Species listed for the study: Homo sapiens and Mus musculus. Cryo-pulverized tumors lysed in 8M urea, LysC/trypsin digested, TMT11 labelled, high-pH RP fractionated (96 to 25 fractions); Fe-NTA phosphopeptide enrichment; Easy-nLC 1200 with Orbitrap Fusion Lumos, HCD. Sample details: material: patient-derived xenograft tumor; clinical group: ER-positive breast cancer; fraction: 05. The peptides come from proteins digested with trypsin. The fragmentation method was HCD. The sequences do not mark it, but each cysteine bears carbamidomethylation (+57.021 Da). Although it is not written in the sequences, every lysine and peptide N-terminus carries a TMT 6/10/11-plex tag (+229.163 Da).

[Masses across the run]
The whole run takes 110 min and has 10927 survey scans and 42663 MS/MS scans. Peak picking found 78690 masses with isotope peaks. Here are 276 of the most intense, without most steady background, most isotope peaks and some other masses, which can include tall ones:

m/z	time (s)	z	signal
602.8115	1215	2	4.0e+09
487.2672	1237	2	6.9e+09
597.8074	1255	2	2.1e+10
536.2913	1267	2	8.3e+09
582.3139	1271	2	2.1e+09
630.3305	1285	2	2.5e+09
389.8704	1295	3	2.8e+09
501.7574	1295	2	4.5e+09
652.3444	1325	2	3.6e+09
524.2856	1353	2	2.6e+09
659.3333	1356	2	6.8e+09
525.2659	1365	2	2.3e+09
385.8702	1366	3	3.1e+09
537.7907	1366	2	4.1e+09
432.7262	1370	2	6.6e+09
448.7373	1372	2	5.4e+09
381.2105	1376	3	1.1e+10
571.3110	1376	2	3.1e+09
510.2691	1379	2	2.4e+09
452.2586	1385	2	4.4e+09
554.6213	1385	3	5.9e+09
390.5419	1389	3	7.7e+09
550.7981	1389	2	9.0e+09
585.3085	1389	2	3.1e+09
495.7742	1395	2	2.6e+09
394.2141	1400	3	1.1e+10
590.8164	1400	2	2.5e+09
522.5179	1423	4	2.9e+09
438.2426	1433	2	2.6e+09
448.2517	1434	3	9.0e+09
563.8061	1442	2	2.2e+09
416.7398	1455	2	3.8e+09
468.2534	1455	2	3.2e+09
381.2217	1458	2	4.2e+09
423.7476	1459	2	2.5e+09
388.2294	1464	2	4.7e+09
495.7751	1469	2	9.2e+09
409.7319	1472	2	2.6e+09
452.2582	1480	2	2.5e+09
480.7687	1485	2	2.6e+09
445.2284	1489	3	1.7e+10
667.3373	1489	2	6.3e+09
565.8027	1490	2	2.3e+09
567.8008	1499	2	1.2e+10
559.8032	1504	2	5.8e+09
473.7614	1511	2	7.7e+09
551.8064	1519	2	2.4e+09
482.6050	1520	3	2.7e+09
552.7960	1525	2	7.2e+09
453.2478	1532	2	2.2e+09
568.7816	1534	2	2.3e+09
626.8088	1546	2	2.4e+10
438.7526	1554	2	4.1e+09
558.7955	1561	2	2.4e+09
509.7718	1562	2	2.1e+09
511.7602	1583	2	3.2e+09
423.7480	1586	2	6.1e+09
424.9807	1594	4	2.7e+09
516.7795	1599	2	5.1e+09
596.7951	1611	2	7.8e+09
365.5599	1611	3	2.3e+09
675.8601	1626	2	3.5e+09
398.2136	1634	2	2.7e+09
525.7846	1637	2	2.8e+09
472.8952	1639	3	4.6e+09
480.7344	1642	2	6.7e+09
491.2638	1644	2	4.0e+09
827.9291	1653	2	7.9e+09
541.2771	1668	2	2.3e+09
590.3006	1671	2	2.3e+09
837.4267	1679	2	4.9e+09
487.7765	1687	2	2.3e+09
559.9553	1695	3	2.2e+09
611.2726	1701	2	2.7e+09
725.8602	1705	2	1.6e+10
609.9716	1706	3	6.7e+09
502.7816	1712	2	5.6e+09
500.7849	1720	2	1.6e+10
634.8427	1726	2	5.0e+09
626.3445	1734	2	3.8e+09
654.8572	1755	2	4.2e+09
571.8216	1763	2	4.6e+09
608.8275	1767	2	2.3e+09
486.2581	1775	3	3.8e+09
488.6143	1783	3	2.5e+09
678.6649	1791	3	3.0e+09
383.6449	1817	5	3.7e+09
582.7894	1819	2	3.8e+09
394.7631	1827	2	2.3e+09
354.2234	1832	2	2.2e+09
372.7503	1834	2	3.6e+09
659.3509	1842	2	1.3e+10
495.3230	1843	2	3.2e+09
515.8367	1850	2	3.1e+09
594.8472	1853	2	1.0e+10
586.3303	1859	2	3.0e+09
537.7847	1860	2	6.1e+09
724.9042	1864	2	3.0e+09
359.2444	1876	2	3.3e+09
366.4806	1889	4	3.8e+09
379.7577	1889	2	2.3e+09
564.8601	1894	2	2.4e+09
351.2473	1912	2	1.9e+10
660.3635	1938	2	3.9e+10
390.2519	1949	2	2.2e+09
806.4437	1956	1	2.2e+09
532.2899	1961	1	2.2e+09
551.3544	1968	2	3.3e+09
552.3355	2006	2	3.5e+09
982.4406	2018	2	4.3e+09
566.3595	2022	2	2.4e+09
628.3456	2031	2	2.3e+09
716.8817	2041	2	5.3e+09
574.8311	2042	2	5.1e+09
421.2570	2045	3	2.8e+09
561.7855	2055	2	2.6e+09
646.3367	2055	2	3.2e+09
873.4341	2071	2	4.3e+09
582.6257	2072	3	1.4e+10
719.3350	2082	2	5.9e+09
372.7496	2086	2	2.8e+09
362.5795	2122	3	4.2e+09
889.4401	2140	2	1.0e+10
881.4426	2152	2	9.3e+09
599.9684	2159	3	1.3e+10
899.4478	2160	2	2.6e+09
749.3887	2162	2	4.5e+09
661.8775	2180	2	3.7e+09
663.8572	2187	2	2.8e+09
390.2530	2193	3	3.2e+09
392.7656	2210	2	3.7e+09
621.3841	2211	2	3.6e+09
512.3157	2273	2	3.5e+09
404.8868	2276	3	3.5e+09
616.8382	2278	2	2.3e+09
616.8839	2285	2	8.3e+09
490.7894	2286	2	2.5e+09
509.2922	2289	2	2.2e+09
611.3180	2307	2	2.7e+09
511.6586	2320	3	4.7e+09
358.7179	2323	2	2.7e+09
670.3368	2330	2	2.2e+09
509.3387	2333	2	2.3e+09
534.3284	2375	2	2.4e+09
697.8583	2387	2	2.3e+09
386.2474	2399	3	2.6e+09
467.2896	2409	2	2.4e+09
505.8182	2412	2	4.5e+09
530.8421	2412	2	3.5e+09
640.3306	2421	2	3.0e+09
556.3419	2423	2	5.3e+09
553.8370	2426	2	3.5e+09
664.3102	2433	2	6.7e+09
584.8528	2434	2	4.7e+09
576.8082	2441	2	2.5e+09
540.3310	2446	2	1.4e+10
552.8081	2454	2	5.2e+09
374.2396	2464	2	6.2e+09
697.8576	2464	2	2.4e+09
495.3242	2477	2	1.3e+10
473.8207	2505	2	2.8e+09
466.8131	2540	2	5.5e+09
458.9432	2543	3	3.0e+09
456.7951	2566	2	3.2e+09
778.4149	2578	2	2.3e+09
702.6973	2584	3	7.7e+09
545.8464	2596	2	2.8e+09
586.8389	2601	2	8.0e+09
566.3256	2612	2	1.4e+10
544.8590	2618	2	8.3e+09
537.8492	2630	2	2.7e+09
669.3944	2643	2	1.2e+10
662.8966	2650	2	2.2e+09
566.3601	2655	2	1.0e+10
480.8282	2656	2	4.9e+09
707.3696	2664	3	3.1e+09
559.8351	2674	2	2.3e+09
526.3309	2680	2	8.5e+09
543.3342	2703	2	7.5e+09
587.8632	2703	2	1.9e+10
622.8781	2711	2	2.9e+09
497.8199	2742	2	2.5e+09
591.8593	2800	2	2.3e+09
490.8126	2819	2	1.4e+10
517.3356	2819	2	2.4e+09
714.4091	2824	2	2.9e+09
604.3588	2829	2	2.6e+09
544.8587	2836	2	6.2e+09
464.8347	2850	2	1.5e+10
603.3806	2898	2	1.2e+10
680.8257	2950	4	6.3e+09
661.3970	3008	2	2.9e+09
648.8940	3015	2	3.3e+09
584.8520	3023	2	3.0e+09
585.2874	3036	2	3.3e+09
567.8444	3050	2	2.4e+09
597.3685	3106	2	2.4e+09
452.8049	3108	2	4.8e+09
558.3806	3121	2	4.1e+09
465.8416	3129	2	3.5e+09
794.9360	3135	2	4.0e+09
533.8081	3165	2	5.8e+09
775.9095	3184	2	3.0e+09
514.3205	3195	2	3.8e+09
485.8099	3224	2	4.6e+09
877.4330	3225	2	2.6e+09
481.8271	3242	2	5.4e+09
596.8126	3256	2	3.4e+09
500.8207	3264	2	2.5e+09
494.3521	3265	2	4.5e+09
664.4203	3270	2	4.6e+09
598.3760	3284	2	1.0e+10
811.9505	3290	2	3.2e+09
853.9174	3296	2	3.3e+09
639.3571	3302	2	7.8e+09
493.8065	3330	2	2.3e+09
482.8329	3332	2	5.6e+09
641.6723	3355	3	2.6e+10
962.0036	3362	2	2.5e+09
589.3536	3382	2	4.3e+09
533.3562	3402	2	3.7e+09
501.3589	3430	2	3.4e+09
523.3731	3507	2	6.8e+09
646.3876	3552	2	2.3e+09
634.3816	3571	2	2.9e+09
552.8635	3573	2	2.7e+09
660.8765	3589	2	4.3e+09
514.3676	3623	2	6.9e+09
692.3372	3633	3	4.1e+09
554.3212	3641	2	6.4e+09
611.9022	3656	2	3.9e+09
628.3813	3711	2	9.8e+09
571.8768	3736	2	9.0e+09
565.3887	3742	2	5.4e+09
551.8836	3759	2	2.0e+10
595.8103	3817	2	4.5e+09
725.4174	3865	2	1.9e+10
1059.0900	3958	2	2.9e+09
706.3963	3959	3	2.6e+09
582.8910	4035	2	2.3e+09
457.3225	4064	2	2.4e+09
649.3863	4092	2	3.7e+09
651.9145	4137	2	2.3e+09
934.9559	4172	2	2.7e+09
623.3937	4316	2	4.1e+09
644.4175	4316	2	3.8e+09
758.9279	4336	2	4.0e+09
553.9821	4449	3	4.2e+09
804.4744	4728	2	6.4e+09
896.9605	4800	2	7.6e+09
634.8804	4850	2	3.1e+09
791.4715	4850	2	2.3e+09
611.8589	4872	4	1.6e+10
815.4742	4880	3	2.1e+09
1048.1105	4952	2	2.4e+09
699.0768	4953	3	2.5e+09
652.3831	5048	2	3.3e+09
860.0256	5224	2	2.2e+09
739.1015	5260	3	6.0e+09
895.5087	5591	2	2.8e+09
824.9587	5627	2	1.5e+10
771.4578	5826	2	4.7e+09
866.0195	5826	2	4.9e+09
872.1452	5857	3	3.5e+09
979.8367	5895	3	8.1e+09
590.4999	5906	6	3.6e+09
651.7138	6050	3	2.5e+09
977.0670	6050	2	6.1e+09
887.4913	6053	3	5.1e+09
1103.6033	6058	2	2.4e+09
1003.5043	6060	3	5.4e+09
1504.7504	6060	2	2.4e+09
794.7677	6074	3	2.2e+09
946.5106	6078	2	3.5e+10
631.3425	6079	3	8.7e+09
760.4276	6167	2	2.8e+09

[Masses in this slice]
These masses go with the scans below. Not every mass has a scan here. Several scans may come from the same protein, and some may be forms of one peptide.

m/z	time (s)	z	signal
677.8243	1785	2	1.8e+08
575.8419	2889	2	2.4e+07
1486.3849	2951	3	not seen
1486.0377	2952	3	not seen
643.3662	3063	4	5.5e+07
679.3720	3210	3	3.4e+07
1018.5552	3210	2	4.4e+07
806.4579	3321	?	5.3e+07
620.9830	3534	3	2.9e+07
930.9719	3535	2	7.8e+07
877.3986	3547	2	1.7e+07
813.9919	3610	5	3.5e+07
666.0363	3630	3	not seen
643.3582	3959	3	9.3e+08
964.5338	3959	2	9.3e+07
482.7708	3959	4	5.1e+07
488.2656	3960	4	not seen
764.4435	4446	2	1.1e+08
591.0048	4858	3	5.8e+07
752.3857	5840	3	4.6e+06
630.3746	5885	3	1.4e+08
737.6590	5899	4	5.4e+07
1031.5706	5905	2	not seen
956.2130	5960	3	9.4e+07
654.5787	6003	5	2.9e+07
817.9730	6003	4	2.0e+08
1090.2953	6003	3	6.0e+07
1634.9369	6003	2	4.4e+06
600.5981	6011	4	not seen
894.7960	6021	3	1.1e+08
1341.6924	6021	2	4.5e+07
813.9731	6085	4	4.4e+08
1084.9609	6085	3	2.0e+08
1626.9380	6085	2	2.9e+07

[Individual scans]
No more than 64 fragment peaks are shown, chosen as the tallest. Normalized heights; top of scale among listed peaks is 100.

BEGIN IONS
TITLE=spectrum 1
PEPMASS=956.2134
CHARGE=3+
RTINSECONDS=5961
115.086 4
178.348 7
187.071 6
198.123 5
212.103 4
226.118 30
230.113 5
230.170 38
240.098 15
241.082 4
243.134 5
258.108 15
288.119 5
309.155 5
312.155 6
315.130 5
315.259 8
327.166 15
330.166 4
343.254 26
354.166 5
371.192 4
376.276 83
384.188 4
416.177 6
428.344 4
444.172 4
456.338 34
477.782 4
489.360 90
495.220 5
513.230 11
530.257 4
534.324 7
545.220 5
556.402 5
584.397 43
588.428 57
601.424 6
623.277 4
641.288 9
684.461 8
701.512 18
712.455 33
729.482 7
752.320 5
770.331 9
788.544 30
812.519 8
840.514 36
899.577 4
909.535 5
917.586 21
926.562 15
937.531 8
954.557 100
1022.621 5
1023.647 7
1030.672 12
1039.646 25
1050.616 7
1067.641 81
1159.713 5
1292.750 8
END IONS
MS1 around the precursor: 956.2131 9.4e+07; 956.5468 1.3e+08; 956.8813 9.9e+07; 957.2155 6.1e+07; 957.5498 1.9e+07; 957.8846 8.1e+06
Rank 1: LLQQQNLPQTGEQELESLVLK
ID confidence: 0.99
Other possibilities: nothing close
Explained peaks:
- y1, 376.276
- y2, 489.360
- y3, 588.428
- y4, 701.512
- y5, 788.544
- y6, 917.586
- y7, 1030.672
- y8, 1159.713
- b1, 343.254
- b2, 456.338
- b3, 584.397
- b4, 712.455
- b5, 840.514
- b6, 954.557
- b7, 1067.641
- b9, 1292.750
- y6-H2O, 899.577
- b6-NH3, 937.531
- b7-NH3, 1050.616
- a1, 315.259
- a2, 428.344
- a3, 556.402
- a4, 684.461
- a5, 812.519
- a6, 926.562
- a7, 1039.646
- int GE, 187.071
- int PQ-CO, 198.123
- int QT-H2O, 212.103
- int PQ, 226.118
- int QT, 230.113
- int EQ-H2O, 240.098
- int EL, 243.134
- int EQ, 258.108
- int TGE, 288.119
- int PQT-H2O, 309.155
- int LES-H2O, 312.155
- int GEQ, 315.130
- int PQT, 327.166
- int LES, 330.166
- int QEL, 371.192
- int PQTG, 384.188
- int QTGE, 416.177
- int GEQE, 444.172
- int PQTGE, 513.230
- int PQTGEQ, 641.288
- intact tag, 230.170

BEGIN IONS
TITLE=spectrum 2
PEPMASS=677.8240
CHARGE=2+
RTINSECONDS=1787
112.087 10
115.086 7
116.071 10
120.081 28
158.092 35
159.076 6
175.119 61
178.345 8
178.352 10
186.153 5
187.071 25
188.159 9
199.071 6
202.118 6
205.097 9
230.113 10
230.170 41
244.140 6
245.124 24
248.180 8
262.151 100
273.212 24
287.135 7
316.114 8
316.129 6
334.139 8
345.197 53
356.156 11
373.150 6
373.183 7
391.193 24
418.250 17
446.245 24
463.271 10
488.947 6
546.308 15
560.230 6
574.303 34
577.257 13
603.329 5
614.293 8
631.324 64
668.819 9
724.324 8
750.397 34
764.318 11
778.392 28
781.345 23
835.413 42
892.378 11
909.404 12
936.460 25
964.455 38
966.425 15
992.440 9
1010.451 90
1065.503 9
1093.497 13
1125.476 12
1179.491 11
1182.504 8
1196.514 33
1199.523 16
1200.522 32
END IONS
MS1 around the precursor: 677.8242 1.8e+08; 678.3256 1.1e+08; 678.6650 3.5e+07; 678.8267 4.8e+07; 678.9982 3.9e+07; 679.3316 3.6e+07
Rank 1: DTQGFGEESR
ID confidence: 0.99
Other possibilities: nothing close
Explained peaks:
- y1, 175.119
- y2, 262.151
- y3, 391.193
- y5, 577.257
- y6, 724.324
- y7, 781.345
- y8, 909.404
- y9, 1010.451
- b1, 345.197
- b2, 446.245
- b3, 574.303
- b4, 631.324
- b5, 778.392
- b6, 835.413
- b7, 964.455
- b8, 1093.497
- y1-NH3, 158.092
- y2-H2O, 244.140
- y2-NH3, 245.124
- y3-H2O, 373.183
- y5-NH3, 560.230
- y7-NH3, 764.318
- y8-NH3, 892.378
- y9-H2O, 992.440
- b4-NH3, 614.293
- a2, 418.250
- a3, 546.308
- a4, 603.329
- a5, 750.397
- a7, 936.460
- a8, 1065.503
- precursor-H2O^2+, 668.819
- int GE-CO, 159.076
- int GE, 187.071
- int TQ-CO, 202.118
- int GF, 205.097
- int TQ, 230.113
- int TQG, 287.135
- int GEE, 316.114
- int FGE-H2O, 316.129
- int FGE, 334.139
- Imm-R-NH3, 112.087
- Imm-F, 120.081
- intact tag, 230.170

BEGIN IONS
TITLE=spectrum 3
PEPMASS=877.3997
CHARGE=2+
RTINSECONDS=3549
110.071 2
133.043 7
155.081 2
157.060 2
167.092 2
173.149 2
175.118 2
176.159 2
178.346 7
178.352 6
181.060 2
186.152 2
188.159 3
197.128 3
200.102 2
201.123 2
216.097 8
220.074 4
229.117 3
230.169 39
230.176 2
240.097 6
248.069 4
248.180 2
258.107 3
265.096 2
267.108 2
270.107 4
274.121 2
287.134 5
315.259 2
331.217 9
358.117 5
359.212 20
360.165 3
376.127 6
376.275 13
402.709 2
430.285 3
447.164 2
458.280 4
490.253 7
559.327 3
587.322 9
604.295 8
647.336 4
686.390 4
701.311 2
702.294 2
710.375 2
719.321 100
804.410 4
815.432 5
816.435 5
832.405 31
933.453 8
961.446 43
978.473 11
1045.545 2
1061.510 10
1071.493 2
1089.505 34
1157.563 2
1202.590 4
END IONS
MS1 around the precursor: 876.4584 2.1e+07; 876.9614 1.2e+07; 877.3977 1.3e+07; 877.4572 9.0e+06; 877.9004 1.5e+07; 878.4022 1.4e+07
Rank 1: EMNDIEQICSQAS
ID confidence: 0.99
Other possibilities: nothing close
Explained peaks:
- b1, 359.212
- b2, 490.253
- b3, 604.295
- b4, 719.321
- b5, 832.405
- b6, 961.446
- b7, 1089.505
- b8, 1202.590
- y3-H2O, 287.134
- b4-H2O, 701.311
- b4-NH3, 702.294
- b7-H2O, 1071.493
- a1, 331.217
- a5, 804.410
- a6, 933.453
- a7, 1061.510
- int QA, 200.102
- int DI-CO, 201.123
- int SQ, 216.097
- int CS-CO, 220.074
- int DI, 229.117
- int EQ-H2O, 240.097
- int CS, 248.069
- int EQ, 258.107
- int IC, 274.121
- int CSQ-H2O, 358.117
- int CSQ, 376.127
- int CSQA, 447.164
- Imm-C(cam), 133.043
- intact tag, 230.169

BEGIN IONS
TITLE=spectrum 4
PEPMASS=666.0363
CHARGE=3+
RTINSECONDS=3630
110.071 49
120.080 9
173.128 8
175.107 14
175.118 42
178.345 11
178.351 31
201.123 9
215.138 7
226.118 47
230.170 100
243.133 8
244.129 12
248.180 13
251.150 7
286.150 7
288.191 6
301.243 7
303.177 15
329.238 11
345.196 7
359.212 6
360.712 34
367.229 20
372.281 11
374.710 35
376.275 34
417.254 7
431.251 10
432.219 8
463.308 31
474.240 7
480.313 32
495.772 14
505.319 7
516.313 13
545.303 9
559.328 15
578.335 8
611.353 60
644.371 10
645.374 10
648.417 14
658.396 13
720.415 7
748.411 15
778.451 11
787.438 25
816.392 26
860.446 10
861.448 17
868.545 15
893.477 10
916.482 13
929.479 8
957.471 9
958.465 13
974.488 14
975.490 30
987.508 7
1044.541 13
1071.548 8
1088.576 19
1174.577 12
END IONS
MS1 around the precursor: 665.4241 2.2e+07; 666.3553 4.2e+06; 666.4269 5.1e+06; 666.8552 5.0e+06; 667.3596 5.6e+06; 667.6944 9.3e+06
Rank 1: HLMHLELDISDSK
ID confidence: 0.99
Other possibilities: nothing close
Explained peaks:
- y1, 376.275
- y2, 463.308
- y3, 578.335
- y5, 778.451
- y6, 893.477
- b1, 367.229
- b2, 480.313
- b3, 611.353
- b4, 748.411
- b4^2+, 374.710
- b5^2+, 431.251
- b6^2+, 495.772
- a4, 720.415
- Imm-H, 110.071
- intact tag, 230.170
Probably mixed in: DELNDLIDR (2+, m/z 666.35): y1 175.118, b2 474.240, y4 516.313, b5 816.392, b6 929.479, y8 987.508

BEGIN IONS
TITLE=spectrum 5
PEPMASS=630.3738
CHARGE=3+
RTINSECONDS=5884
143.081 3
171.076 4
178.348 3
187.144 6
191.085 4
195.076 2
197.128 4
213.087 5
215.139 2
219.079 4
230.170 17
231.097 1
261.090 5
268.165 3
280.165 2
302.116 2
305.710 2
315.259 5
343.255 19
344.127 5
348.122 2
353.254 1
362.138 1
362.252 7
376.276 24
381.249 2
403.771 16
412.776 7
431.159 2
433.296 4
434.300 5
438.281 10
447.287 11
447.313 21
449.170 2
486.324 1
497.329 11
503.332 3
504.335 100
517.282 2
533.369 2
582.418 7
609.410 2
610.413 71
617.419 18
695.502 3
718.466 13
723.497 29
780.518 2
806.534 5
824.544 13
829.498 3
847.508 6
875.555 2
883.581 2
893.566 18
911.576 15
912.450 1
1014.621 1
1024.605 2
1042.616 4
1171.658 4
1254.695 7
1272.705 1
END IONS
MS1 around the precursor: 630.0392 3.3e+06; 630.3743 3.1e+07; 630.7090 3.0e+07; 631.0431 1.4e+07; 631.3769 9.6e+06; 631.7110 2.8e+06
Rank 1: LPGLITSMETIGAK
ID confidence: 0.99
Other possibilities: nothing close
Explained peaks:
- y1, 376.276
- y2, 447.313
- y3, 504.335
- y4, 617.419
- y5, 718.466
- y6, 847.508
- b1, 343.255
- b3, 497.329
- b4, 610.413
- b5, 723.497
- b6, 824.544
- b7, 911.576
- b8, 1042.616
- b9, 1171.658
- b10, 1272.705
- y3-H2O, 486.324
- y6-H2O, 829.498
- b6-H2O, 806.534
- b7-H2O, 893.566
- b8-H2O, 1024.605
- b10-H2O, 1254.695
- a1, 315.259
- a4, 582.418
- a5, 695.502
- a7, 883.581
- a8, 1014.621
- int IT-CO, 187.144
- int SM-CO, 191.085
- int IT-H2O, 197.128
- int ET-H2O, 213.087
- int IT, 215.139
- int SM, 219.079
- int ET, 231.097
- int ME, 261.090
- int PGL, 268.165
- int MET-H2O, 344.127
- int SME, 348.122
- int MET, 362.138
- int PGLI, 381.249
- int TSME, 449.170
- intact tag, 230.170

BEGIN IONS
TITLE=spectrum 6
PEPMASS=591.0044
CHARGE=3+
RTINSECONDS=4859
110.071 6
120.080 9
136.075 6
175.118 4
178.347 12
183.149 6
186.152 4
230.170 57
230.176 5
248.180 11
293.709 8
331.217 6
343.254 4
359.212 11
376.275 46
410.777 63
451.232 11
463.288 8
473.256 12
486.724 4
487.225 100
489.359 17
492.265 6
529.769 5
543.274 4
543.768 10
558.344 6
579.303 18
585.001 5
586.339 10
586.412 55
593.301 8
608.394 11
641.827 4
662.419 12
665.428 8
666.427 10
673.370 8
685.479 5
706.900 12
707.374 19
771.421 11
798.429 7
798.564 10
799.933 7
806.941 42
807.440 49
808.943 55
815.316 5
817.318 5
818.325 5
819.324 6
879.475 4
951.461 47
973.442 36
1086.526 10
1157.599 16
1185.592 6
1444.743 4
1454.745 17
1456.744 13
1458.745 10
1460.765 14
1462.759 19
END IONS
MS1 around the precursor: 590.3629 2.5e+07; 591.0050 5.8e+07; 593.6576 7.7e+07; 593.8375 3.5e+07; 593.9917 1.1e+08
Rank 1: ENLSYDLVPLK, carrying a sodium ion in place of a proton (+21.982 Da) at an undetermined site
ID confidence: 0.90
Other possibilities: nothing close
Explained peaks:
- y1, 376.275
- y2, 489.359
- y3, 586.412
- y3^2+, 293.709
- y4, 685.479
- y5, 798.564
- y10^2+, 706.900
- b1, 359.212
- b2, 473.256
- b3, 586.339
- b4, 673.370
- b6, 973.442
- b7, 1086.526
- b8, 1185.592
- a1, 331.217
- a3, 558.344
- a8, 1157.599
- precursor-H2O^3+, 585.001
- Imm-Y, 136.075
- intact tag, 230.170

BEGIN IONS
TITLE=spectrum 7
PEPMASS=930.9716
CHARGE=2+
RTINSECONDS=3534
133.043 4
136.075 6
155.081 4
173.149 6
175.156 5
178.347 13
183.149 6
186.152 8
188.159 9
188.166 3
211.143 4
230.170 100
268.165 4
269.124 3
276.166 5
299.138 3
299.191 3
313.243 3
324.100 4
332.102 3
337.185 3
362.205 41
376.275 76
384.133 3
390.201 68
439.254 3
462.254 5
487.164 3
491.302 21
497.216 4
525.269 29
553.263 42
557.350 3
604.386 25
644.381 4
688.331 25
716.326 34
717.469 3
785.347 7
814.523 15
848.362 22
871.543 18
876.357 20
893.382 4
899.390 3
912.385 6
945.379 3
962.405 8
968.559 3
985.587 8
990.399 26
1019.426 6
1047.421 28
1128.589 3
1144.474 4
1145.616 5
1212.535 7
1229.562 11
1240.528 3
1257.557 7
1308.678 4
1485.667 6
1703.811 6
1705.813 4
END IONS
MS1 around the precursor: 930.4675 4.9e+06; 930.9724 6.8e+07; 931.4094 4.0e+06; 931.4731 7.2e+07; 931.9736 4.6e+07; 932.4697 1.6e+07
Rank 1: CYYCNGPILDK
ID confidence: 0.99
Other possibilities: nothing close
Explained peaks:
- y1, 376.275
- y2, 491.302
- y3, 604.386
- y4, 717.469
- y5, 814.523
- y6, 871.543
- y7, 985.587
- y8, 1145.616
- y9, 1308.678
- b1, 390.201
- b2, 553.263
- b3, 716.326
- b4, 876.357
- b5, 990.399
- b6, 1047.421
- b7, 1144.474
- b8, 1257.557
- b10, 1485.667
- y7-NH3, 968.559
- y8-NH3, 1128.589
- b8-NH3, 1240.528
- a1, 362.205
- a2, 525.269
- a3, 688.331
- a4, 848.362
- a5, 962.405
- a6, 1019.426
- a8, 1229.562
- int GP, 155.081
- int PI-CO, 183.149
- int PI, 211.143
- int GPI, 268.165
- int NGP, 269.124
- int YC, 324.100
- int CNG, 332.102
- int PILD, 439.254
- int YYC, 487.164
- Imm-C(cam), 133.043
- Imm-Y, 136.075
- intact tag, 230.170

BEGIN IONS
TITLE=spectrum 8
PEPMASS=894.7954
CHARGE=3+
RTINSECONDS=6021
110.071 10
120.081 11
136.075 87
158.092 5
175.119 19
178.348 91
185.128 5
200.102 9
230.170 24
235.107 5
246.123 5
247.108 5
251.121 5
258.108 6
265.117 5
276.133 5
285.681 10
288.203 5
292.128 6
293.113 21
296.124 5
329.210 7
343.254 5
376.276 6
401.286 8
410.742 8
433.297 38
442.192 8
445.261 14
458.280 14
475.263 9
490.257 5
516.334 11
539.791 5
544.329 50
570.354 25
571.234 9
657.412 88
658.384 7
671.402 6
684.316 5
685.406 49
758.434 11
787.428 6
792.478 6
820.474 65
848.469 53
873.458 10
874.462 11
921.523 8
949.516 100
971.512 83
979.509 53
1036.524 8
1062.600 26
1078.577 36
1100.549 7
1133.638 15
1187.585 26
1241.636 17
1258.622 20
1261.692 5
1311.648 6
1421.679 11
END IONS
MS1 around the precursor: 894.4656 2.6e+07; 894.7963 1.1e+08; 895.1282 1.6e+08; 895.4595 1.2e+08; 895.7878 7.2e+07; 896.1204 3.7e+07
Rank 1: TNVLYELAQYASEPSEQELLR
ID confidence: 0.99
Other possibilities: nothing close
Explained peaks:
- y1, 175.119
- y2, 288.203
- y3, 401.286
- y5, 658.384
- y6, 787.428
- y7, 874.462
- y8, 971.512
- y9, 1100.549
- y10, 1187.585
- y11, 1258.622
- y12, 1421.679
- b2, 445.261
- b3, 544.329
- b4, 657.412
- b5, 820.474
- b6, 949.516
- b7, 1062.600
- b8, 1133.638
- b9, 1261.692
- y1-NH3, 158.092
- a3, 516.334
- a5, 792.478
- a6, 921.523
- int LA, 185.128
- int AQ, 200.102
- int YA, 235.107
- int EQ, 258.108
- int YE-CO, 265.117
- int QY, 292.128
- int YE, 293.113
- int PSEQ, 442.192
- int PSEQE, 571.234
- int PSEQEL, 684.316
- Imm-Y, 136.075
- intact tag, 230.170

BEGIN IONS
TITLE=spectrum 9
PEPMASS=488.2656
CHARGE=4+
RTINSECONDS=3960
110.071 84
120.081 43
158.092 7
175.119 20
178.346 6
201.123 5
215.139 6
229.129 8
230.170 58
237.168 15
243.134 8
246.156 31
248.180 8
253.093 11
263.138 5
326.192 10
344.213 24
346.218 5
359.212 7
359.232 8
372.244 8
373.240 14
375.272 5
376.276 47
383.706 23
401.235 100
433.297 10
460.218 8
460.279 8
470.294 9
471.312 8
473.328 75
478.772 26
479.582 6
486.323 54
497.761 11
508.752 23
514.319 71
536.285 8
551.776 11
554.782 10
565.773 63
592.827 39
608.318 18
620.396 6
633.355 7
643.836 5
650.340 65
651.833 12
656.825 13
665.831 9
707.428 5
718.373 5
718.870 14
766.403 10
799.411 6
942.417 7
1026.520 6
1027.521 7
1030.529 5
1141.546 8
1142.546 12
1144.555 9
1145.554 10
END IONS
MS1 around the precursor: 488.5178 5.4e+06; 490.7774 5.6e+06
Rank 1: NGIHDLDNISFPK with a sodium ion in place of a proton (+21.982 Da); the site is not settled
ID confidence: 0.90
Other possibilities: nothing close
Explained peaks:
- y1, 376.276
- y2, 473.328
- y2^2+, 237.168
- y3, 620.396
- y4, 707.428
- y7^2+, 536.285
- y8^2+, 592.827
- y9^2+, 650.340
- y10^2+, 718.870
- y10^3+, 479.582
- b1, 344.213
- b2, 401.235
- b3, 514.319
- b4^2+, 326.192
- b5, 766.403
- b5^2+, 383.706
- b7^2+, 508.752
- b8^2+, 565.773
- b10^2+, 665.831
- b10-H2O^2+, 656.825
- a2, 373.240
- a3, 486.323
- int IS, 201.123
- int HD, 253.093
- Imm-H, 110.071
- Imm-F, 120.081
- intact tag, 230.170

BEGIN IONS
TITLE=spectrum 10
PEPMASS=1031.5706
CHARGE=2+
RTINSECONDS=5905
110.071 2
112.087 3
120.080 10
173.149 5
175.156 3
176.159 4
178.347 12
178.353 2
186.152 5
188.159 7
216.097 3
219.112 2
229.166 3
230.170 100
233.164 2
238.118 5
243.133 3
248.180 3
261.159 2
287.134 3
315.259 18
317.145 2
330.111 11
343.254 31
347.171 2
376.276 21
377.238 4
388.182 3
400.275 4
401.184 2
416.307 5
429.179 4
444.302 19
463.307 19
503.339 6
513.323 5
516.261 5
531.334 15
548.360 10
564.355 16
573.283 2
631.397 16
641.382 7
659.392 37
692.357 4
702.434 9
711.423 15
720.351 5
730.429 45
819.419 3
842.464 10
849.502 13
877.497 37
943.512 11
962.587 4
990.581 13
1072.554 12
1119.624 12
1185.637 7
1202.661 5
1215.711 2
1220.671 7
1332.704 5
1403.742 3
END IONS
Rank 1: LTSQAFIETMFTSK
ID confidence: 0.99
Other possibilities: nothing close
Explained peaks:
- y1, 376.276
- y2, 463.307
- y3, 564.355
- y4, 711.423
- y5, 842.464
- y6, 943.512
- y7, 1072.554
- y8, 1185.637
- y9, 1332.704
- y10, 1403.742
- b1, 343.254
- b2, 444.302
- b3, 531.334
- b4, 659.392
- b5, 730.429
- b6, 877.497
- b7, 990.581
- b8, 1119.624
- b9, 1220.671
- b3-H2O, 513.323
- b4-H2O, 641.382
- b9-H2O, 1202.661
- a1, 315.259
- a2, 416.307
- a3, 503.339
- a4, 631.397
- a5, 702.434
- a6, 849.502
- a7, 962.587
- int SQ, 216.097
- int AF, 219.112
- int FI-CO, 233.164
- int IE, 243.133
- int FI, 261.159
- int SQA, 287.134
- int TSQ, 317.145
- int QAF, 347.171
- int TSQA, 388.182
- Imm-F, 120.080
- intact tag, 230.170

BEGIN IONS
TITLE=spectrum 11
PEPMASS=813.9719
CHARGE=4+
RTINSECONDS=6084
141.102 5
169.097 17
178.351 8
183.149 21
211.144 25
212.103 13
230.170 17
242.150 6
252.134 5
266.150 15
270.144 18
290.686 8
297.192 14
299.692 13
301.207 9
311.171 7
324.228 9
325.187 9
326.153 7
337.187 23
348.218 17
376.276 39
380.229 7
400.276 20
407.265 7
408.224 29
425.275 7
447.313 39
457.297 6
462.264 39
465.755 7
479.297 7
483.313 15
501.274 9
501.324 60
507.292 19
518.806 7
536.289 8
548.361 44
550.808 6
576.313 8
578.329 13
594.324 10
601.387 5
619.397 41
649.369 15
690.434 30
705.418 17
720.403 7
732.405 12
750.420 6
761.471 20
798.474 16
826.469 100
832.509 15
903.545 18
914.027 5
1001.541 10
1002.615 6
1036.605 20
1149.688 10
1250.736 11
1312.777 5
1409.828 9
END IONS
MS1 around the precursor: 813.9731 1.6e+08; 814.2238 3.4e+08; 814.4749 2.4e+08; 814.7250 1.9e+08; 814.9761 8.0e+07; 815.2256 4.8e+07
Rank 1: AVTPPMPLLTPATPGGLPPAAAVAAAAATAK
ID confidence: 0.99
Other possibilities: nothing close
Explained peaks:
- y1, 376.276
- y2, 447.313
- y3, 548.361
- y4, 619.397
- y5, 690.434
- y6, 761.471
- y7, 832.509
- y8, 903.545
- y9, 1002.615
- y13, 1312.777
- y14, 1409.828
- y14^2+, 705.418
- b1, 301.207
- b2, 400.276
- b3, 501.324
- b6, 826.469
- b8, 1036.605
- b9, 1149.688
- b10, 1250.736
- y4-H2O, 601.387
- b3-H2O, 483.313
- a6, 798.474
- int PA-CO, 141.102
- int PA, 169.097
- int PL-CO, 183.149
- int PL, 211.144
- int PGG, 212.103
- int AAV, 242.150
- int TPA-H2O, 252.134
- int PPA, 266.150
- int TPA, 270.144
- int PAAA, 311.171
- int PLL, 324.228
- int PGGL, 325.187
- int PPM, 326.153
- int PPAA, 337.187
- int PPAAA, 408.224
- int PLLT, 425.275
- int PPAAAV, 507.292
- int PPMPL, 536.289
- intact tag, 230.170

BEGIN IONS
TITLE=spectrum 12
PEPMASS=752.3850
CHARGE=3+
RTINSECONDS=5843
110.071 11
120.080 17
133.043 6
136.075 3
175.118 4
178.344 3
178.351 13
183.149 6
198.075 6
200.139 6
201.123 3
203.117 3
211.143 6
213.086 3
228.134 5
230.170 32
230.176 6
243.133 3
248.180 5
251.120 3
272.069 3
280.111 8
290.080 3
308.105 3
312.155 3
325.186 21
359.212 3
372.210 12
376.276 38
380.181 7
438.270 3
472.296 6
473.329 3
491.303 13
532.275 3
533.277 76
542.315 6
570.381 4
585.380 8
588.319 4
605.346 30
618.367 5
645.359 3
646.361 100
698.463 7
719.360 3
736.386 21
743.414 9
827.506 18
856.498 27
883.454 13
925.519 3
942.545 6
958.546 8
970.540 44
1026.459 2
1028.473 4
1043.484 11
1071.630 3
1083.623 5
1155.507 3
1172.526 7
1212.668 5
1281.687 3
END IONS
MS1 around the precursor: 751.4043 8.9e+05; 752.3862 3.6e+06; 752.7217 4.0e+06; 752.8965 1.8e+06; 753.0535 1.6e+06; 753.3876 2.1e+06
Rank 1: STDLPLNIECFMNDK
ID confidence: 0.99
Other possibilities: nothing close
Explained peaks:
- y1, 376.276
- y2, 491.303
- y3, 605.346
- y4, 736.386
- y5, 883.454
- y6, 1043.484
- y7, 1172.526
- b3, 533.277
- b4, 646.361
- b5, 743.414
- b6, 856.498
- b7, 970.540
- b8, 1083.623
- b9, 1212.668
- y3-NH3, 588.319
- y4-NH3, 719.360
- y6-NH3, 1026.459
- y7-NH3, 1155.507
- a4, 618.367
- a7, 942.545
- int LP-CO, 183.149
- int LN-CO, 200.139
- int LP, 211.143
- int LN, 228.134
- int IE, 243.133
- int EC-H2O, 272.069
- int CF-CO, 280.111
- int EC, 290.080
- int CF, 308.105
- int PLN, 325.186
- int LPLN, 438.270
- Imm-F, 120.080
- Imm-C(cam), 133.043
- intact tag, 230.170

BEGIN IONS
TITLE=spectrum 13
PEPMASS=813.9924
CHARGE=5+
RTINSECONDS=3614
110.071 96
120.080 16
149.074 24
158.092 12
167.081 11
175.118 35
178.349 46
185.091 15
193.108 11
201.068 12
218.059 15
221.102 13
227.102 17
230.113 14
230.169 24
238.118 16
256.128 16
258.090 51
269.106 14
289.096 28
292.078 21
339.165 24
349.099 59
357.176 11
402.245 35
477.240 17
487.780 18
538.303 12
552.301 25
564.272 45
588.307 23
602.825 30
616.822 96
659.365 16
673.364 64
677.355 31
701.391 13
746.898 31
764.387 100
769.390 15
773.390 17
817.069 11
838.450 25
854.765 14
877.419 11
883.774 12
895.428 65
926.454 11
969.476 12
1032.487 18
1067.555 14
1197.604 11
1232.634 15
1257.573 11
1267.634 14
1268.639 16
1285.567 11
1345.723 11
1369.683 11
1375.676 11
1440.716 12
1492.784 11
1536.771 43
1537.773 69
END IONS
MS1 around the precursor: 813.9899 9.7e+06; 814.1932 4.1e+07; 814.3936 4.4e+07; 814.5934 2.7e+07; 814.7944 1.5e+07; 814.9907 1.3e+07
Rank 1: EKEEEELFPESERPEMLSEQEHMSISGSSAR
ID confidence: 0.90
Other possibilities: nothing close
Explained peaks:
- y1, 175.118
- y5, 477.240
- y6, 564.272
- y7, 677.355
- y8, 764.387
- y9, 895.428
- y10, 1032.487
- b4^2+, 487.780
- b5^2+, 552.301
- b6, 1232.634
- b6^2+, 616.822
- b7, 1345.723
- b7^2+, 673.364
- b8, 1492.784
- b8^2+, 746.898
- b19^3+, 926.454
- y1-NH3, 158.092
- y9-H2O, 877.419
- int PE, 227.102
- int HM, 269.106
- Imm-H, 110.071
- Imm-F, 120.080
- intact tag, 230.169

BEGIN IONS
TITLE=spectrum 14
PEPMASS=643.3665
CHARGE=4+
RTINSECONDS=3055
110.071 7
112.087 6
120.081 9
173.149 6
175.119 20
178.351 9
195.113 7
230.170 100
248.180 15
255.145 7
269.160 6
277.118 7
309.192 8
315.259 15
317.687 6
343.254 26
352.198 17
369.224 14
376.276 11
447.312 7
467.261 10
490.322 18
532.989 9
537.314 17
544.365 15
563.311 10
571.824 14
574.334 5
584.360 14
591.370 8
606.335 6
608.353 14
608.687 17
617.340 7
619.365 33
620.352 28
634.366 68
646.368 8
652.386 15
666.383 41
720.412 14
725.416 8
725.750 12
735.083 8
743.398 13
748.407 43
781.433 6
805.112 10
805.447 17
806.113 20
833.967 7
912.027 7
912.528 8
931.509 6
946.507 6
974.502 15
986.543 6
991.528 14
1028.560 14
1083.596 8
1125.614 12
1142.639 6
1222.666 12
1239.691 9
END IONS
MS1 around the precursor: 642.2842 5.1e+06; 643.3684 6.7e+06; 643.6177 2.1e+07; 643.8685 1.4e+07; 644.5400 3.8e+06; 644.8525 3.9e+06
Rank 1: LFEEPEKPPPTGRPPAPPR
ID confidence: 0.99
Other possibilities: nothing close
Explained peaks:
- y1, 175.119
- y3, 369.224
- y5, 537.314
- y5^2+, 269.160
- y6, 634.366
- y6^2+, 317.687
- y11, 1142.639
- y11^2+, 571.824
- y12, 1239.691
- y12^2+, 620.352
- y13^3+, 532.989
- y15^2+, 912.027
- y15^3+, 608.353
- y18^3+, 743.398
- b1, 343.254
- b2, 490.322
- b3, 619.365
- b4, 748.407
- b6, 974.502
- b7^2+, 666.383
- b13^3+, 646.368
- y2-NH3, 255.145
- y3-NH3, 352.198
- y6-NH3, 617.340
- y9-NH3, 931.509
- y10-NH3, 1028.560
- y11-NH3, 1125.614
- y11-NH3^2+, 563.311
- y12-NH3, 1222.666
- a1, 315.259
- a3, 591.370
- a4, 720.412
- a6, 946.507
- int PP, 195.113
- int FE, 277.118
- int PEK, 584.360
- int PPPTGR, 606.335
- Imm-R-NH3, 112.087
- Imm-F, 120.081
- intact tag, 230.170
- y15^3+ isotope, 608.687
- y15^2+ isotope, 912.528

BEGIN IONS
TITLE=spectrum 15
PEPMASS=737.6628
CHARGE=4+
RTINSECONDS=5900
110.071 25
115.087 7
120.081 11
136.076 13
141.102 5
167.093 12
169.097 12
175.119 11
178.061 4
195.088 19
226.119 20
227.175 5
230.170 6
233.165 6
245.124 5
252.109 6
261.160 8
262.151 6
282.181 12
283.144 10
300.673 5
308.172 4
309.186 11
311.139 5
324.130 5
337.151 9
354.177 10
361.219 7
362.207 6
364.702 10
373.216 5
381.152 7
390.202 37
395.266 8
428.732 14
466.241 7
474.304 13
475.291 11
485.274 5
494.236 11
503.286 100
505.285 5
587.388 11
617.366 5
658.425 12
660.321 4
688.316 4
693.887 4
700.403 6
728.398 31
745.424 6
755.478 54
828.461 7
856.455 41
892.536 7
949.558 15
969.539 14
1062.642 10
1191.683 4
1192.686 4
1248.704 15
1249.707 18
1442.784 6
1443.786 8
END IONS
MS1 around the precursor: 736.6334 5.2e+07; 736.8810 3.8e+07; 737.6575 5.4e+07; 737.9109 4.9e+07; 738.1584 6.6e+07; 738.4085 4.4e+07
Rank 1: CLPQQIIFYIGHGELGHPAILVSR
ID confidence: 0.90
Other possibilities: nothing close
Explained peaks:
- y1, 175.119
- y2, 262.151
- y3, 361.219
- y4, 474.304
- y5, 587.388
- y6, 658.425
- y7, 755.478
- y8, 892.536
- y9, 949.558
- y10, 1062.642
- y11, 1191.683
- y12, 1248.704
- y14, 1442.784
- b1, 390.202
- b2, 503.286
- b4, 728.398
- b5, 856.455
- b6, 969.539
- y2-NH3, 245.124
- b2-H2O, 485.274
- a1, 362.207
- a4, 700.403
- a5, 828.461
- int PA-CO, 141.102
- int GH-CO, 167.093
- int PA, 169.097
- int GH, 195.088
- int PQ, 226.119
- int II, 227.175
- int IF-CO, 233.165
- int GHG, 252.109
- int IF, 261.160
- int PAI, 282.181
- int FY-CO, 283.144
- int IGH, 308.172
- int FY, 311.139
- int HGE, 324.130
- int PQQ, 354.177
- int GHGE, 381.152
- int PAIL, 395.266
- Imm-H, 110.071
- Imm-F, 120.081
- Imm-Y, 136.076
- intact tag, 230.170
- y11 isotope, 1192.686
- y12 isotope, 1249.707
- y14 isotope, 1443.786

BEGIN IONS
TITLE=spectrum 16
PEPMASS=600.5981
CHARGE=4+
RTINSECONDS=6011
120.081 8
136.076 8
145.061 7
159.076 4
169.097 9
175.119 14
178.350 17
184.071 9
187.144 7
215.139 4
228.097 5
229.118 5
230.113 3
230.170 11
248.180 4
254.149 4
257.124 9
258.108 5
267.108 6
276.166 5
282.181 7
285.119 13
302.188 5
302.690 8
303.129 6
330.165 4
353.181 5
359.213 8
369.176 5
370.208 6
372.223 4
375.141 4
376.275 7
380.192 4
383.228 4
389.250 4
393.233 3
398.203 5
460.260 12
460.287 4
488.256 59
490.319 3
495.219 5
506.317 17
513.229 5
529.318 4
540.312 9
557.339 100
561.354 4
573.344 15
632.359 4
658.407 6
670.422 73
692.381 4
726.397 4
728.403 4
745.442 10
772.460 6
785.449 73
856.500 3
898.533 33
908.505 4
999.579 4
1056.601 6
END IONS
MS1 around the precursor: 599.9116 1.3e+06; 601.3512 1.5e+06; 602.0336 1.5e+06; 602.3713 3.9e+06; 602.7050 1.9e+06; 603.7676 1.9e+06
Rank 1: no peptide assigned

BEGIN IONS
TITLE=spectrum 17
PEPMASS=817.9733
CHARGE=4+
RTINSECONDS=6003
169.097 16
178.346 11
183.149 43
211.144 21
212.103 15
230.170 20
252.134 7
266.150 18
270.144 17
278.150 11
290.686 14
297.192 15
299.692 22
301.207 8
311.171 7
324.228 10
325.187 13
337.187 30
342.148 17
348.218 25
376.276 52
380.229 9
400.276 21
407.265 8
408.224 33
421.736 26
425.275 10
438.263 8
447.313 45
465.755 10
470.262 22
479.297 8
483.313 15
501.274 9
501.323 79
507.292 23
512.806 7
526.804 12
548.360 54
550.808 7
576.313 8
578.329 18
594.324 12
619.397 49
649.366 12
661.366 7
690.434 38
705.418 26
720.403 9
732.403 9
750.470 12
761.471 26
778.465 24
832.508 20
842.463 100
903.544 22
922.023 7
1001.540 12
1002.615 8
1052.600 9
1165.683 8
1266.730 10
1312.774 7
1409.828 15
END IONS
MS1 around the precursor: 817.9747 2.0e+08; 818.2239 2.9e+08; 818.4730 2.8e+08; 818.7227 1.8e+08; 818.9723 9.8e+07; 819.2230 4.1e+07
Against scan 11, the neutral mass is about 16.01 Da heavier. Recurring here: scan 11's y5, y6, y7, y8, y9, y13, y14 and y14^2+. Moved by the same mass: that scan's b6 to 842.463, b8 to 1052.600, b9 to 1165.683, b10 to 1266.730.
Rank 1: AVTPPM(ox)PLLTPATPGGLPPAAAVAAAAATAK
ID confidence: 0.99
Other possibilities: nothing close
Explained peaks:
- y1, 376.276
- y2, 447.313
- y3, 548.360
- y4, 619.397
- y5, 690.434
- y6, 761.471
- y7, 832.508
- y8, 903.544
- y9, 1002.615
- y13, 1312.774
- y14, 1409.828
- y14^2+, 705.418
- b1, 301.207
- b2, 400.276
- b3, 501.323
- b6, 842.463
- b8, 1052.600
- b9, 1165.683
- b10, 1266.730
- b3-H2O, 483.313
- b6-CH4SO, 778.465
- int PA, 169.097
- int PL-CO, 183.149
- int PL, 211.144
- int PGG, 212.103
- int TPA-H2O, 252.134
- int PPA, 266.150
- int TPA, 270.144
- int PAAA, 311.171
- int PLL, 324.228
- int PGGL, 325.187
- int PPAA, 337.187
- int PPM(ox), 342.148
- int PPAAA, 408.224
- int PLLT, 425.275
- int PPAAAV, 507.292
- intact tag, 230.170

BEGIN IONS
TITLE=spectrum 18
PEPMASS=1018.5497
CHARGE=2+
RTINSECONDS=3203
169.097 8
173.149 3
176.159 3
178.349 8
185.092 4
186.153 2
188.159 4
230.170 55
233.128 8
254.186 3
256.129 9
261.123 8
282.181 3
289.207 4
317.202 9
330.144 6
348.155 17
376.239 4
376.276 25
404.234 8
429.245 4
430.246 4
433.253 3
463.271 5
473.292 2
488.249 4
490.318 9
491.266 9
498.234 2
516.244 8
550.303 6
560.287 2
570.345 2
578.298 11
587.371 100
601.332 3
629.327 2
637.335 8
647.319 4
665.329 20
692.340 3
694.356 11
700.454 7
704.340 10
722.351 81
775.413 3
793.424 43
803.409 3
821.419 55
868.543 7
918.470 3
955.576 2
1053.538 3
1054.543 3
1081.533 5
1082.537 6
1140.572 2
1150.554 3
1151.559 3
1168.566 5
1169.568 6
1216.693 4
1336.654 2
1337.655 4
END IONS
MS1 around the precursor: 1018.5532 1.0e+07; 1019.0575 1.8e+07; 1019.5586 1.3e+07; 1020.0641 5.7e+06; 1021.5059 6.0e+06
Rank 1: SSSSSGVPYSPAIPNK
ID confidence: 0.90
Other possibilities: nothing close
Explained peaks:
- y1, 376.276
- y2, 490.318
- y3, 587.371
- y4, 700.454
- y6, 868.543
- y7, 955.576
- b1, 317.202
- b2, 404.234
- b3, 491.266
- b4, 578.298
- b5, 665.329
- b6, 722.351
- b7, 821.419
- b8, 918.470
- b9, 1081.533
- b10, 1168.566
- b12, 1336.654
- y2-NH3, 473.292
- y3-NH3, 570.345
- b4-H2O, 560.287
- b5-H2O, 647.319
- b6-H2O, 704.340
- b7-H2O, 803.409
- b10-H2O, 1150.554
- a1, 289.207
- a2, 376.239
- a3, 463.271
- a4, 550.303
- a5, 637.335
- a6, 694.356
- a7, 793.424
- a9, 1053.538
- a10, 1140.572
- int PA, 169.097
- int SP, 185.092
- int PY-CO, 233.128
- int SPA, 256.129
- int PY, 261.123
- int PAI, 282.181
- int PYS-H2O, 330.144
- int PYS, 348.155
- int PYSPA, 516.244
- int PYSPAI, 629.327
- intact tag, 230.170
- a9 isotope, 1054.543
- b9 isotope, 1082.537
- b10-H2O isotope, 1151.559
- b10 isotope, 1169.568
- b12 isotope, 1337.655

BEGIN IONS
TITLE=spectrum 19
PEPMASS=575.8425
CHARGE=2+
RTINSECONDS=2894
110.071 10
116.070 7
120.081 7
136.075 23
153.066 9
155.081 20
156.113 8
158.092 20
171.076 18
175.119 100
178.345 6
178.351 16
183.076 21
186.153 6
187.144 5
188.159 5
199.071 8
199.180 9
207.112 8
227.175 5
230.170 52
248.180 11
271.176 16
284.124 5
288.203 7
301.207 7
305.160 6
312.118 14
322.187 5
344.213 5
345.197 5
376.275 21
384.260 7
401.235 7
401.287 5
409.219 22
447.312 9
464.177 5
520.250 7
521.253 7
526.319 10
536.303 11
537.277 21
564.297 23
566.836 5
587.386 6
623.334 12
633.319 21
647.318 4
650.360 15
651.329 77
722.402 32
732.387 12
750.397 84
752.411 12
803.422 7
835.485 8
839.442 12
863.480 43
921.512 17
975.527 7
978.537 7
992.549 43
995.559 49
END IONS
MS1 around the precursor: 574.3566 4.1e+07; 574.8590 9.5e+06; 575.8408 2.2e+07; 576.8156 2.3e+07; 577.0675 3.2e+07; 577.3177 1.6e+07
Rank 1: GGGYSVLIR
ID confidence: 0.99
Other possibilities: nothing close
Explained peaks:
- y1, 175.119
- y2, 288.203
- y3, 401.287
- y5, 587.386
- b2, 344.213
- b3, 401.235
- b4, 564.297
- b5, 651.329
- b6, 750.397
- b7, 863.480
- y1-NH3, 158.092
- y2-NH3, 271.176
- y3-NH3, 384.260
- b5-H2O, 633.319
- b6-H2O, 732.387
- a4, 536.303
- a5, 623.334
- a6, 722.402
- a7, 835.485
- precursor-H2O^2+, 566.836
- int LI-CO, 199.180
- int LI, 227.175
- Imm-Y, 136.075
- intact tag, 230.170

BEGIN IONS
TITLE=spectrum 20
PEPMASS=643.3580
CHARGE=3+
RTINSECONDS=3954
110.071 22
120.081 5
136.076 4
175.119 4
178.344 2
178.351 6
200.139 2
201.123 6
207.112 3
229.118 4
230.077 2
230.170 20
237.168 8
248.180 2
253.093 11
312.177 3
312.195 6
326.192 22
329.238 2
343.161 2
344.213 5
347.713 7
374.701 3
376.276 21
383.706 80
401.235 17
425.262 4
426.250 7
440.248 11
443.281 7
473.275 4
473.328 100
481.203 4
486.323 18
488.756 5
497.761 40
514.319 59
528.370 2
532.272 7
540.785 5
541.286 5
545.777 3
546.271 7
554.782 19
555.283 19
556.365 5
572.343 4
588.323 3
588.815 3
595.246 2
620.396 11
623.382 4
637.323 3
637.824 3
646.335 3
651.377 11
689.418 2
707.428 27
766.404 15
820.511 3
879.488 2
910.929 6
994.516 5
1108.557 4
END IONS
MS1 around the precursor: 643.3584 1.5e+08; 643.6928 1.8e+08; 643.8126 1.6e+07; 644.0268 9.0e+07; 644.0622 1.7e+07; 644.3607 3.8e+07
Relative to scan 9, the neutral mass is about 21.98 Da lighter. The peaks in common include scan 9's b4^2+, b5, b5^2+, y1, y2, y2^2+, y3 and y4. Shifted by that mass, divided by the ion's charge: scan 9's b7^2+ to 497.761, b8^2+ to 554.782.
Rank 1: NGIHDLDNISFPK
ID confidence: 0.99
Other possibilities: nothing close
Explained peaks:
- y1, 376.276
- y2, 473.328
- y2^2+, 237.168
- y3, 620.396
- y4, 707.428
- y5, 820.511
- b1, 344.213
- b2, 401.235
- b3, 514.319
- b4, 651.377
- b4^2+, 326.192
- b5, 766.404
- b5^2+, 383.706
- b6, 879.488
- b6^2+, 440.248
- b7, 994.516
- b7^2+, 497.761
- b8, 1108.557
- b8^2+, 554.782
- y4-H2O, 689.418
- b5-H2O^2+, 374.701
- b7-H2O^2+, 488.756
- b8-H2O^2+, 545.777
- b8-NH3^2+, 546.271
- a3, 486.323
- a4, 623.382
- int IS, 201.123
- int DL, 229.118
- int DN, 230.077
- int HD, 253.093
- int LDN, 343.161
- int HDLD, 481.203
- Imm-H, 110.071
- Imm-F, 120.081
- intact tag, 230.170
- b8^2+ isotope, 555.283

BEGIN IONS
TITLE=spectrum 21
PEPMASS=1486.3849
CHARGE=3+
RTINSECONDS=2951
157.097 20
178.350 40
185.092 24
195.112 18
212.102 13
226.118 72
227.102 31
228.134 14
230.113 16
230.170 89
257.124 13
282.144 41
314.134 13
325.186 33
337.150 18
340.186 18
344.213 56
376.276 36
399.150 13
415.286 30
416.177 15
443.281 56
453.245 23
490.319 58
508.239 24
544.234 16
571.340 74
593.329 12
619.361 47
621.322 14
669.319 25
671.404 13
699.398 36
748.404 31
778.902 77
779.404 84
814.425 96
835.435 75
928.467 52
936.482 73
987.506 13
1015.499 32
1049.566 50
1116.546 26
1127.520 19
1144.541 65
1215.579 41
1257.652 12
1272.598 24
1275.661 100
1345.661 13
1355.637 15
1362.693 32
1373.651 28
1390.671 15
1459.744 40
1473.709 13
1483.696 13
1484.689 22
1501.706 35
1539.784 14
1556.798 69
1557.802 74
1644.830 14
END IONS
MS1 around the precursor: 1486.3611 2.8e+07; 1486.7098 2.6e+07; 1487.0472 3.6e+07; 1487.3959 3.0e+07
Rank 1: NVQQDNSEAGTQPQVQTDAQQTSQSPPSPELTSEENK selected as M+1
ID confidence: 0.95
Other possibilities: nothing close
Explained peaks:
- y1, 376.276
- y2, 490.319
- y3, 619.361
- y4, 748.404
- y5, 835.435
- y6, 936.482
- y7, 1049.566
- y9, 1275.661
- y10, 1362.693
- y11, 1459.744
- y12, 1556.798
- y12^2+, 778.902
- b1, 344.213
- b2, 443.281
- b3, 571.340
- b4, 699.398
- b5, 814.425
- b6, 928.467
- b7, 1015.499
- b8, 1144.541
- b9, 1215.579
- b10, 1272.598
- b11, 1373.651
- b12, 1501.706
- y9-H2O, 1257.652
- y10-NH3, 1345.661
- y12-NH3, 1539.784
- b8-NH3, 1127.520
- b11-H2O, 1355.637
- b12-H2O, 1483.696
- b12-NH3, 1484.689
- a2, 415.286
- a4, 671.404
- a7, 987.506
- a8, 1116.546
- a12, 1473.709
- int SP-CO, 157.097
- int SP, 185.092
- int PP, 195.112
- int TQ-H2O, 212.102
- int QP, 226.118
- int PE, 227.102
- int VQ, 228.134
- int TQ, 230.113
- int QQ, 257.124
- int SPP, 282.144
- int SPE, 314.134
- int PQV, 325.186
- int PEL, 340.186
- int QTDA, 416.177
- int QPQV, 453.245
- int PPSPE, 508.239
- int PPSPEL, 621.322
- int PQVQTD, 669.319
- intact tag, 230.170
- y12^2+ isotope, 779.404
- y12 isotope, 1557.802

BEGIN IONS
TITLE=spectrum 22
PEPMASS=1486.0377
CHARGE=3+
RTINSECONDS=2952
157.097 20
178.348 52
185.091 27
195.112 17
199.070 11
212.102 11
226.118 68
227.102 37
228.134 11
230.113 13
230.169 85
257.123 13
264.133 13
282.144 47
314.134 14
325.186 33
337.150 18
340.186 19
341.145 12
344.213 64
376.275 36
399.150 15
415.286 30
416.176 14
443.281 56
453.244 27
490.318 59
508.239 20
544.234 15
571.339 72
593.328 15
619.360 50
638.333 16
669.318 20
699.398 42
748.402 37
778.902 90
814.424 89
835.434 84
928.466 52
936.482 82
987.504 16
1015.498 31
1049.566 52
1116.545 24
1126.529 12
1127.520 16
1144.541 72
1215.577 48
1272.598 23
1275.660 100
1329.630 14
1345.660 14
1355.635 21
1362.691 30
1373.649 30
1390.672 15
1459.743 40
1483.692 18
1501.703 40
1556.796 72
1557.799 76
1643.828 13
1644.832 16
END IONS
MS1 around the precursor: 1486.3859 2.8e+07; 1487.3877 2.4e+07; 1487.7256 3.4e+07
Rank 1: NVQQDNSEAGTQPQVQTDAQQTSQSPPSPELTSEENK
ID confidence: 0.90
Other possibilities: nothing close
Explained peaks:
- y1, 376.275
- y2, 490.318
- y3, 619.360
- y4, 748.402
- y5, 835.434
- y6, 936.482
- y7, 1049.566
- y9, 1275.660
- y9^2+, 638.333
- y10, 1362.691
- y11, 1459.743
- y12, 1556.796
- y12^2+, 778.902
- y13, 1643.828
- b1, 344.213
- b2, 443.281
- b3, 571.339
- b4, 699.398
- b5, 814.424
- b6, 928.466
- b7, 1015.498
- b8, 1144.541
- b9, 1215.577
- b10, 1272.598
- b11, 1373.649
- b12, 1501.703
- y10-NH3, 1345.660
- b8-H2O, 1126.529
- b8-NH3, 1127.520
- b11-H2O, 1355.635
- b12-H2O, 1483.692
- a2, 415.286
- a7, 987.504
- a8, 1116.545
- int SP-CO, 157.097
- int SP, 185.091
- int PP, 195.112
- int TQ-H2O, 212.102
- int QP, 226.118
- int PE, 227.102
- int VQ, 228.134
- int TQ, 230.113
- int QQ, 257.123
- int SPP-H2O, 264.133
- int SPP, 282.144
- int SPE, 314.134
- int PQV, 325.186
- int PEL, 340.186
- int QTDA, 416.176
- int QPQV, 453.244
- int PPSPE, 508.239
- int PQVQTD, 669.318
- intact tag, 230.169
- y12 isotope, 1557.799
- y13 isotope, 1644.832

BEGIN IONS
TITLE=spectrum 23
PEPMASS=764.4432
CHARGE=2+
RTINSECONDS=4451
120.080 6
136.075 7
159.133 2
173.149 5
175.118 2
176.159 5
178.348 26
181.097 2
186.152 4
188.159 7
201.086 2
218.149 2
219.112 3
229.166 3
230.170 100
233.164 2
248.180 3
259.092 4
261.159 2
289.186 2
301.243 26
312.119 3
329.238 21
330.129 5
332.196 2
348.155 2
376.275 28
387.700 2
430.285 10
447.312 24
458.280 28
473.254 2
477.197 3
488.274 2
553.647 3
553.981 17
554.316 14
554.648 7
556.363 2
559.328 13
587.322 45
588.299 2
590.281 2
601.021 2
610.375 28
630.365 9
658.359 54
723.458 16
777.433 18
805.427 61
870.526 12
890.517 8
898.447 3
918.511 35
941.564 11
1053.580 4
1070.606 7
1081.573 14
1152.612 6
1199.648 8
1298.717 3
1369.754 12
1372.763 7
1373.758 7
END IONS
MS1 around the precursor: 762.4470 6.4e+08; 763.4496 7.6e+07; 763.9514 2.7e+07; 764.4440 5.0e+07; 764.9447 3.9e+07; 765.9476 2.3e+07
Rank 1: VEEAFLYAK
ID confidence: 0.99
Other possibilities: nothing close
Explained peaks:
- y1, 376.275
- y2, 447.312
- y3, 610.375
- y4, 723.458
- y5, 870.526
- y6, 941.564
- y7, 1070.606
- y8, 1199.648
- b1, 329.238
- b2, 458.280
- b3, 587.322
- b4, 658.359
- b5, 805.427
- b6, 918.511
- b7, 1081.573
- b8, 1152.612
- y7-NH3, 1053.580
- a1, 301.243
- a2, 430.285
- a3, 559.328
- a4, 630.365
- a5, 777.433
- a6, 890.517
- int EA, 201.086
- int AF, 219.112
- int FL-CO, 233.164
- int EE, 259.092
- int FL, 261.159
- int EEA-H2O, 312.119
- int EEA, 330.129
- int AFL, 332.196
- int EAF, 348.155
- int EEAF, 477.197
- Imm-F, 120.080
- Imm-Y, 136.075
- intact tag, 230.170

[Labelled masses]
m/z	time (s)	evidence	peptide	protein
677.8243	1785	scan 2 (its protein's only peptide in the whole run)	DTQGFGEESR	SMIM7 (rests on one peptide)
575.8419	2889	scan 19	GGGYSVLIR	TRIM32
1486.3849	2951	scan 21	NVQQDNSEAGTQPQVQTDAQQTSQSPPSPELTSEENK selected as M+1	HSPH1
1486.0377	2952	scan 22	NVQQDNSEAGTQPQVQTDAQQTSQSPPSPELTSEENK	HSPH1
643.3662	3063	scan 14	LFEEPEKPPPTGRPPAPPR	INPPL1
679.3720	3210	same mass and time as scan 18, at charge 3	SSSSSGVPYSPAIPNK	EXOC7
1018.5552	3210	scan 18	SSSSSGVPYSPAIPNK	EXOC7
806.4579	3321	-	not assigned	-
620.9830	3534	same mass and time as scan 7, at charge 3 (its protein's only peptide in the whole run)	CYYCNGPILDK	PXN (rests on one peptide)
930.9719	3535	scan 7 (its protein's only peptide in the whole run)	CYYCNGPILDK	PXN (rests on one peptide)
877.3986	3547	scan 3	EMNDIEQICSQAS	XPNPEP3
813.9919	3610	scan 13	EKEEEELFPESERPEMLSEQEHMSISGSSAR	PUF60
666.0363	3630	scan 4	HLMHLELDISDSK	POR
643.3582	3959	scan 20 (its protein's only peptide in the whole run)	NGIHDLDNISFPK	PSMB2 (rests on one peptide)
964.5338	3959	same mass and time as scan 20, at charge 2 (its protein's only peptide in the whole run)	NGIHDLDNISFPK	PSMB2 (rests on one peptide)
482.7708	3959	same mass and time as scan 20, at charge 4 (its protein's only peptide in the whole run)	NGIHDLDNISFPK	PSMB2 (rests on one peptide)
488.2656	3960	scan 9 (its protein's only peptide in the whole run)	NGIHDLDNISFPK with a sodium ion in place of a proton (+21.982 Da); the site is not settled	PSMB2 (rests on one peptide)
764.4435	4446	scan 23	VEEAFLYAK	XPNPEP3
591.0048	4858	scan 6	ENLSYDLVPLK and a sodium ion in place of a proton (+21.982 Da), position not fixed by the fragments	HSPH1
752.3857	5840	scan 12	STDLPLNIECFMNDK	HSPH1
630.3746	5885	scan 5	LPGLITSMETIGAK	EXOC7
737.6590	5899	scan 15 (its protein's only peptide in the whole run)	CLPQQIIFYIGHGELGHPAILVSR	H6pd (rests on one peptide)
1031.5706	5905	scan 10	LTSQAFIETMFTSK	XPNPEP3
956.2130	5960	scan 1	LLQQQNLPQTGEQELESLVLK	INPPL1
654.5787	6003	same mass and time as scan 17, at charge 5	AVTPPM(ox)PLLTPATPGGLPPAAAVAAAAATAK	PUF60
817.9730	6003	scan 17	AVTPPM(ox)PLLTPATPGGLPPAAAVAAAAATAK	PUF60
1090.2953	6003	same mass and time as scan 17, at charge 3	AVTPPM(ox)PLLTPATPGGLPPAAAVAAAAATAK	PUF60
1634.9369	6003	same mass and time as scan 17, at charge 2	AVTPPM(ox)PLLTPATPGGLPPAAAVAAAAATAK	PUF60
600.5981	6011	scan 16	not assigned	-
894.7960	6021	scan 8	TNVLYELAQYASEPSEQELLR	POR
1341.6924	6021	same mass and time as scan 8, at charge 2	TNVLYELAQYASEPSEQELLR	POR
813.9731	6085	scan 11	AVTPPMPLLTPATPGGLPPAAAVAAAAATAK	PUF60
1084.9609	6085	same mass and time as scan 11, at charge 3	AVTPPMPLLTPATPGGLPPAAAVAAAAATAK	PUF60
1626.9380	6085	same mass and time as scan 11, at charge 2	AVTPPMPLLTPATPGGLPPAAAVAAAAATAK	PUF60

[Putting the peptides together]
- Scans 1 and 14: 2 peptides of Phosphatidylinositol 3,4,5-trisphosphate 5-phosphatase 2 (INPPL1, O15357). These scans cover residues 247-267 and 931-949 of its 1258 residues.
- Scans 3, 10 and 23: 3 peptides of Xaa-Pro aminopeptidase 3 (XPNPEP3, Q9NQH7). These scans cover residues 261-274, 277-285 and 495-507 of its 507 residues.
- Scans 4 and 8: 2 peptides of NADPH--cytochrome P450 reductase (POR, P16435). These scans cover residues 299-311 and 383-403 of its 677 residues.
- Scans 5 and 18: 2 peptides of Exocyst complex component 7 (EXOC7, Q9UPT5). These scans cover residues 241-256 and 461-474 of its 735 residues.
- Scans 6, 12, 21 and 22: 3 peptides of Heat shock protein 105 kDa (HSPH1, Q92598). These scans cover residues 85-95, 281-295 and 530-566 of its 858 residues.
- Scans 11, 13 and 17: 2 peptides of Poly(U)-binding-splicing factor PUF60 (PUF60, Q9UHX1). These scans cover residues 302-332 and 418-448 of its 559 residues.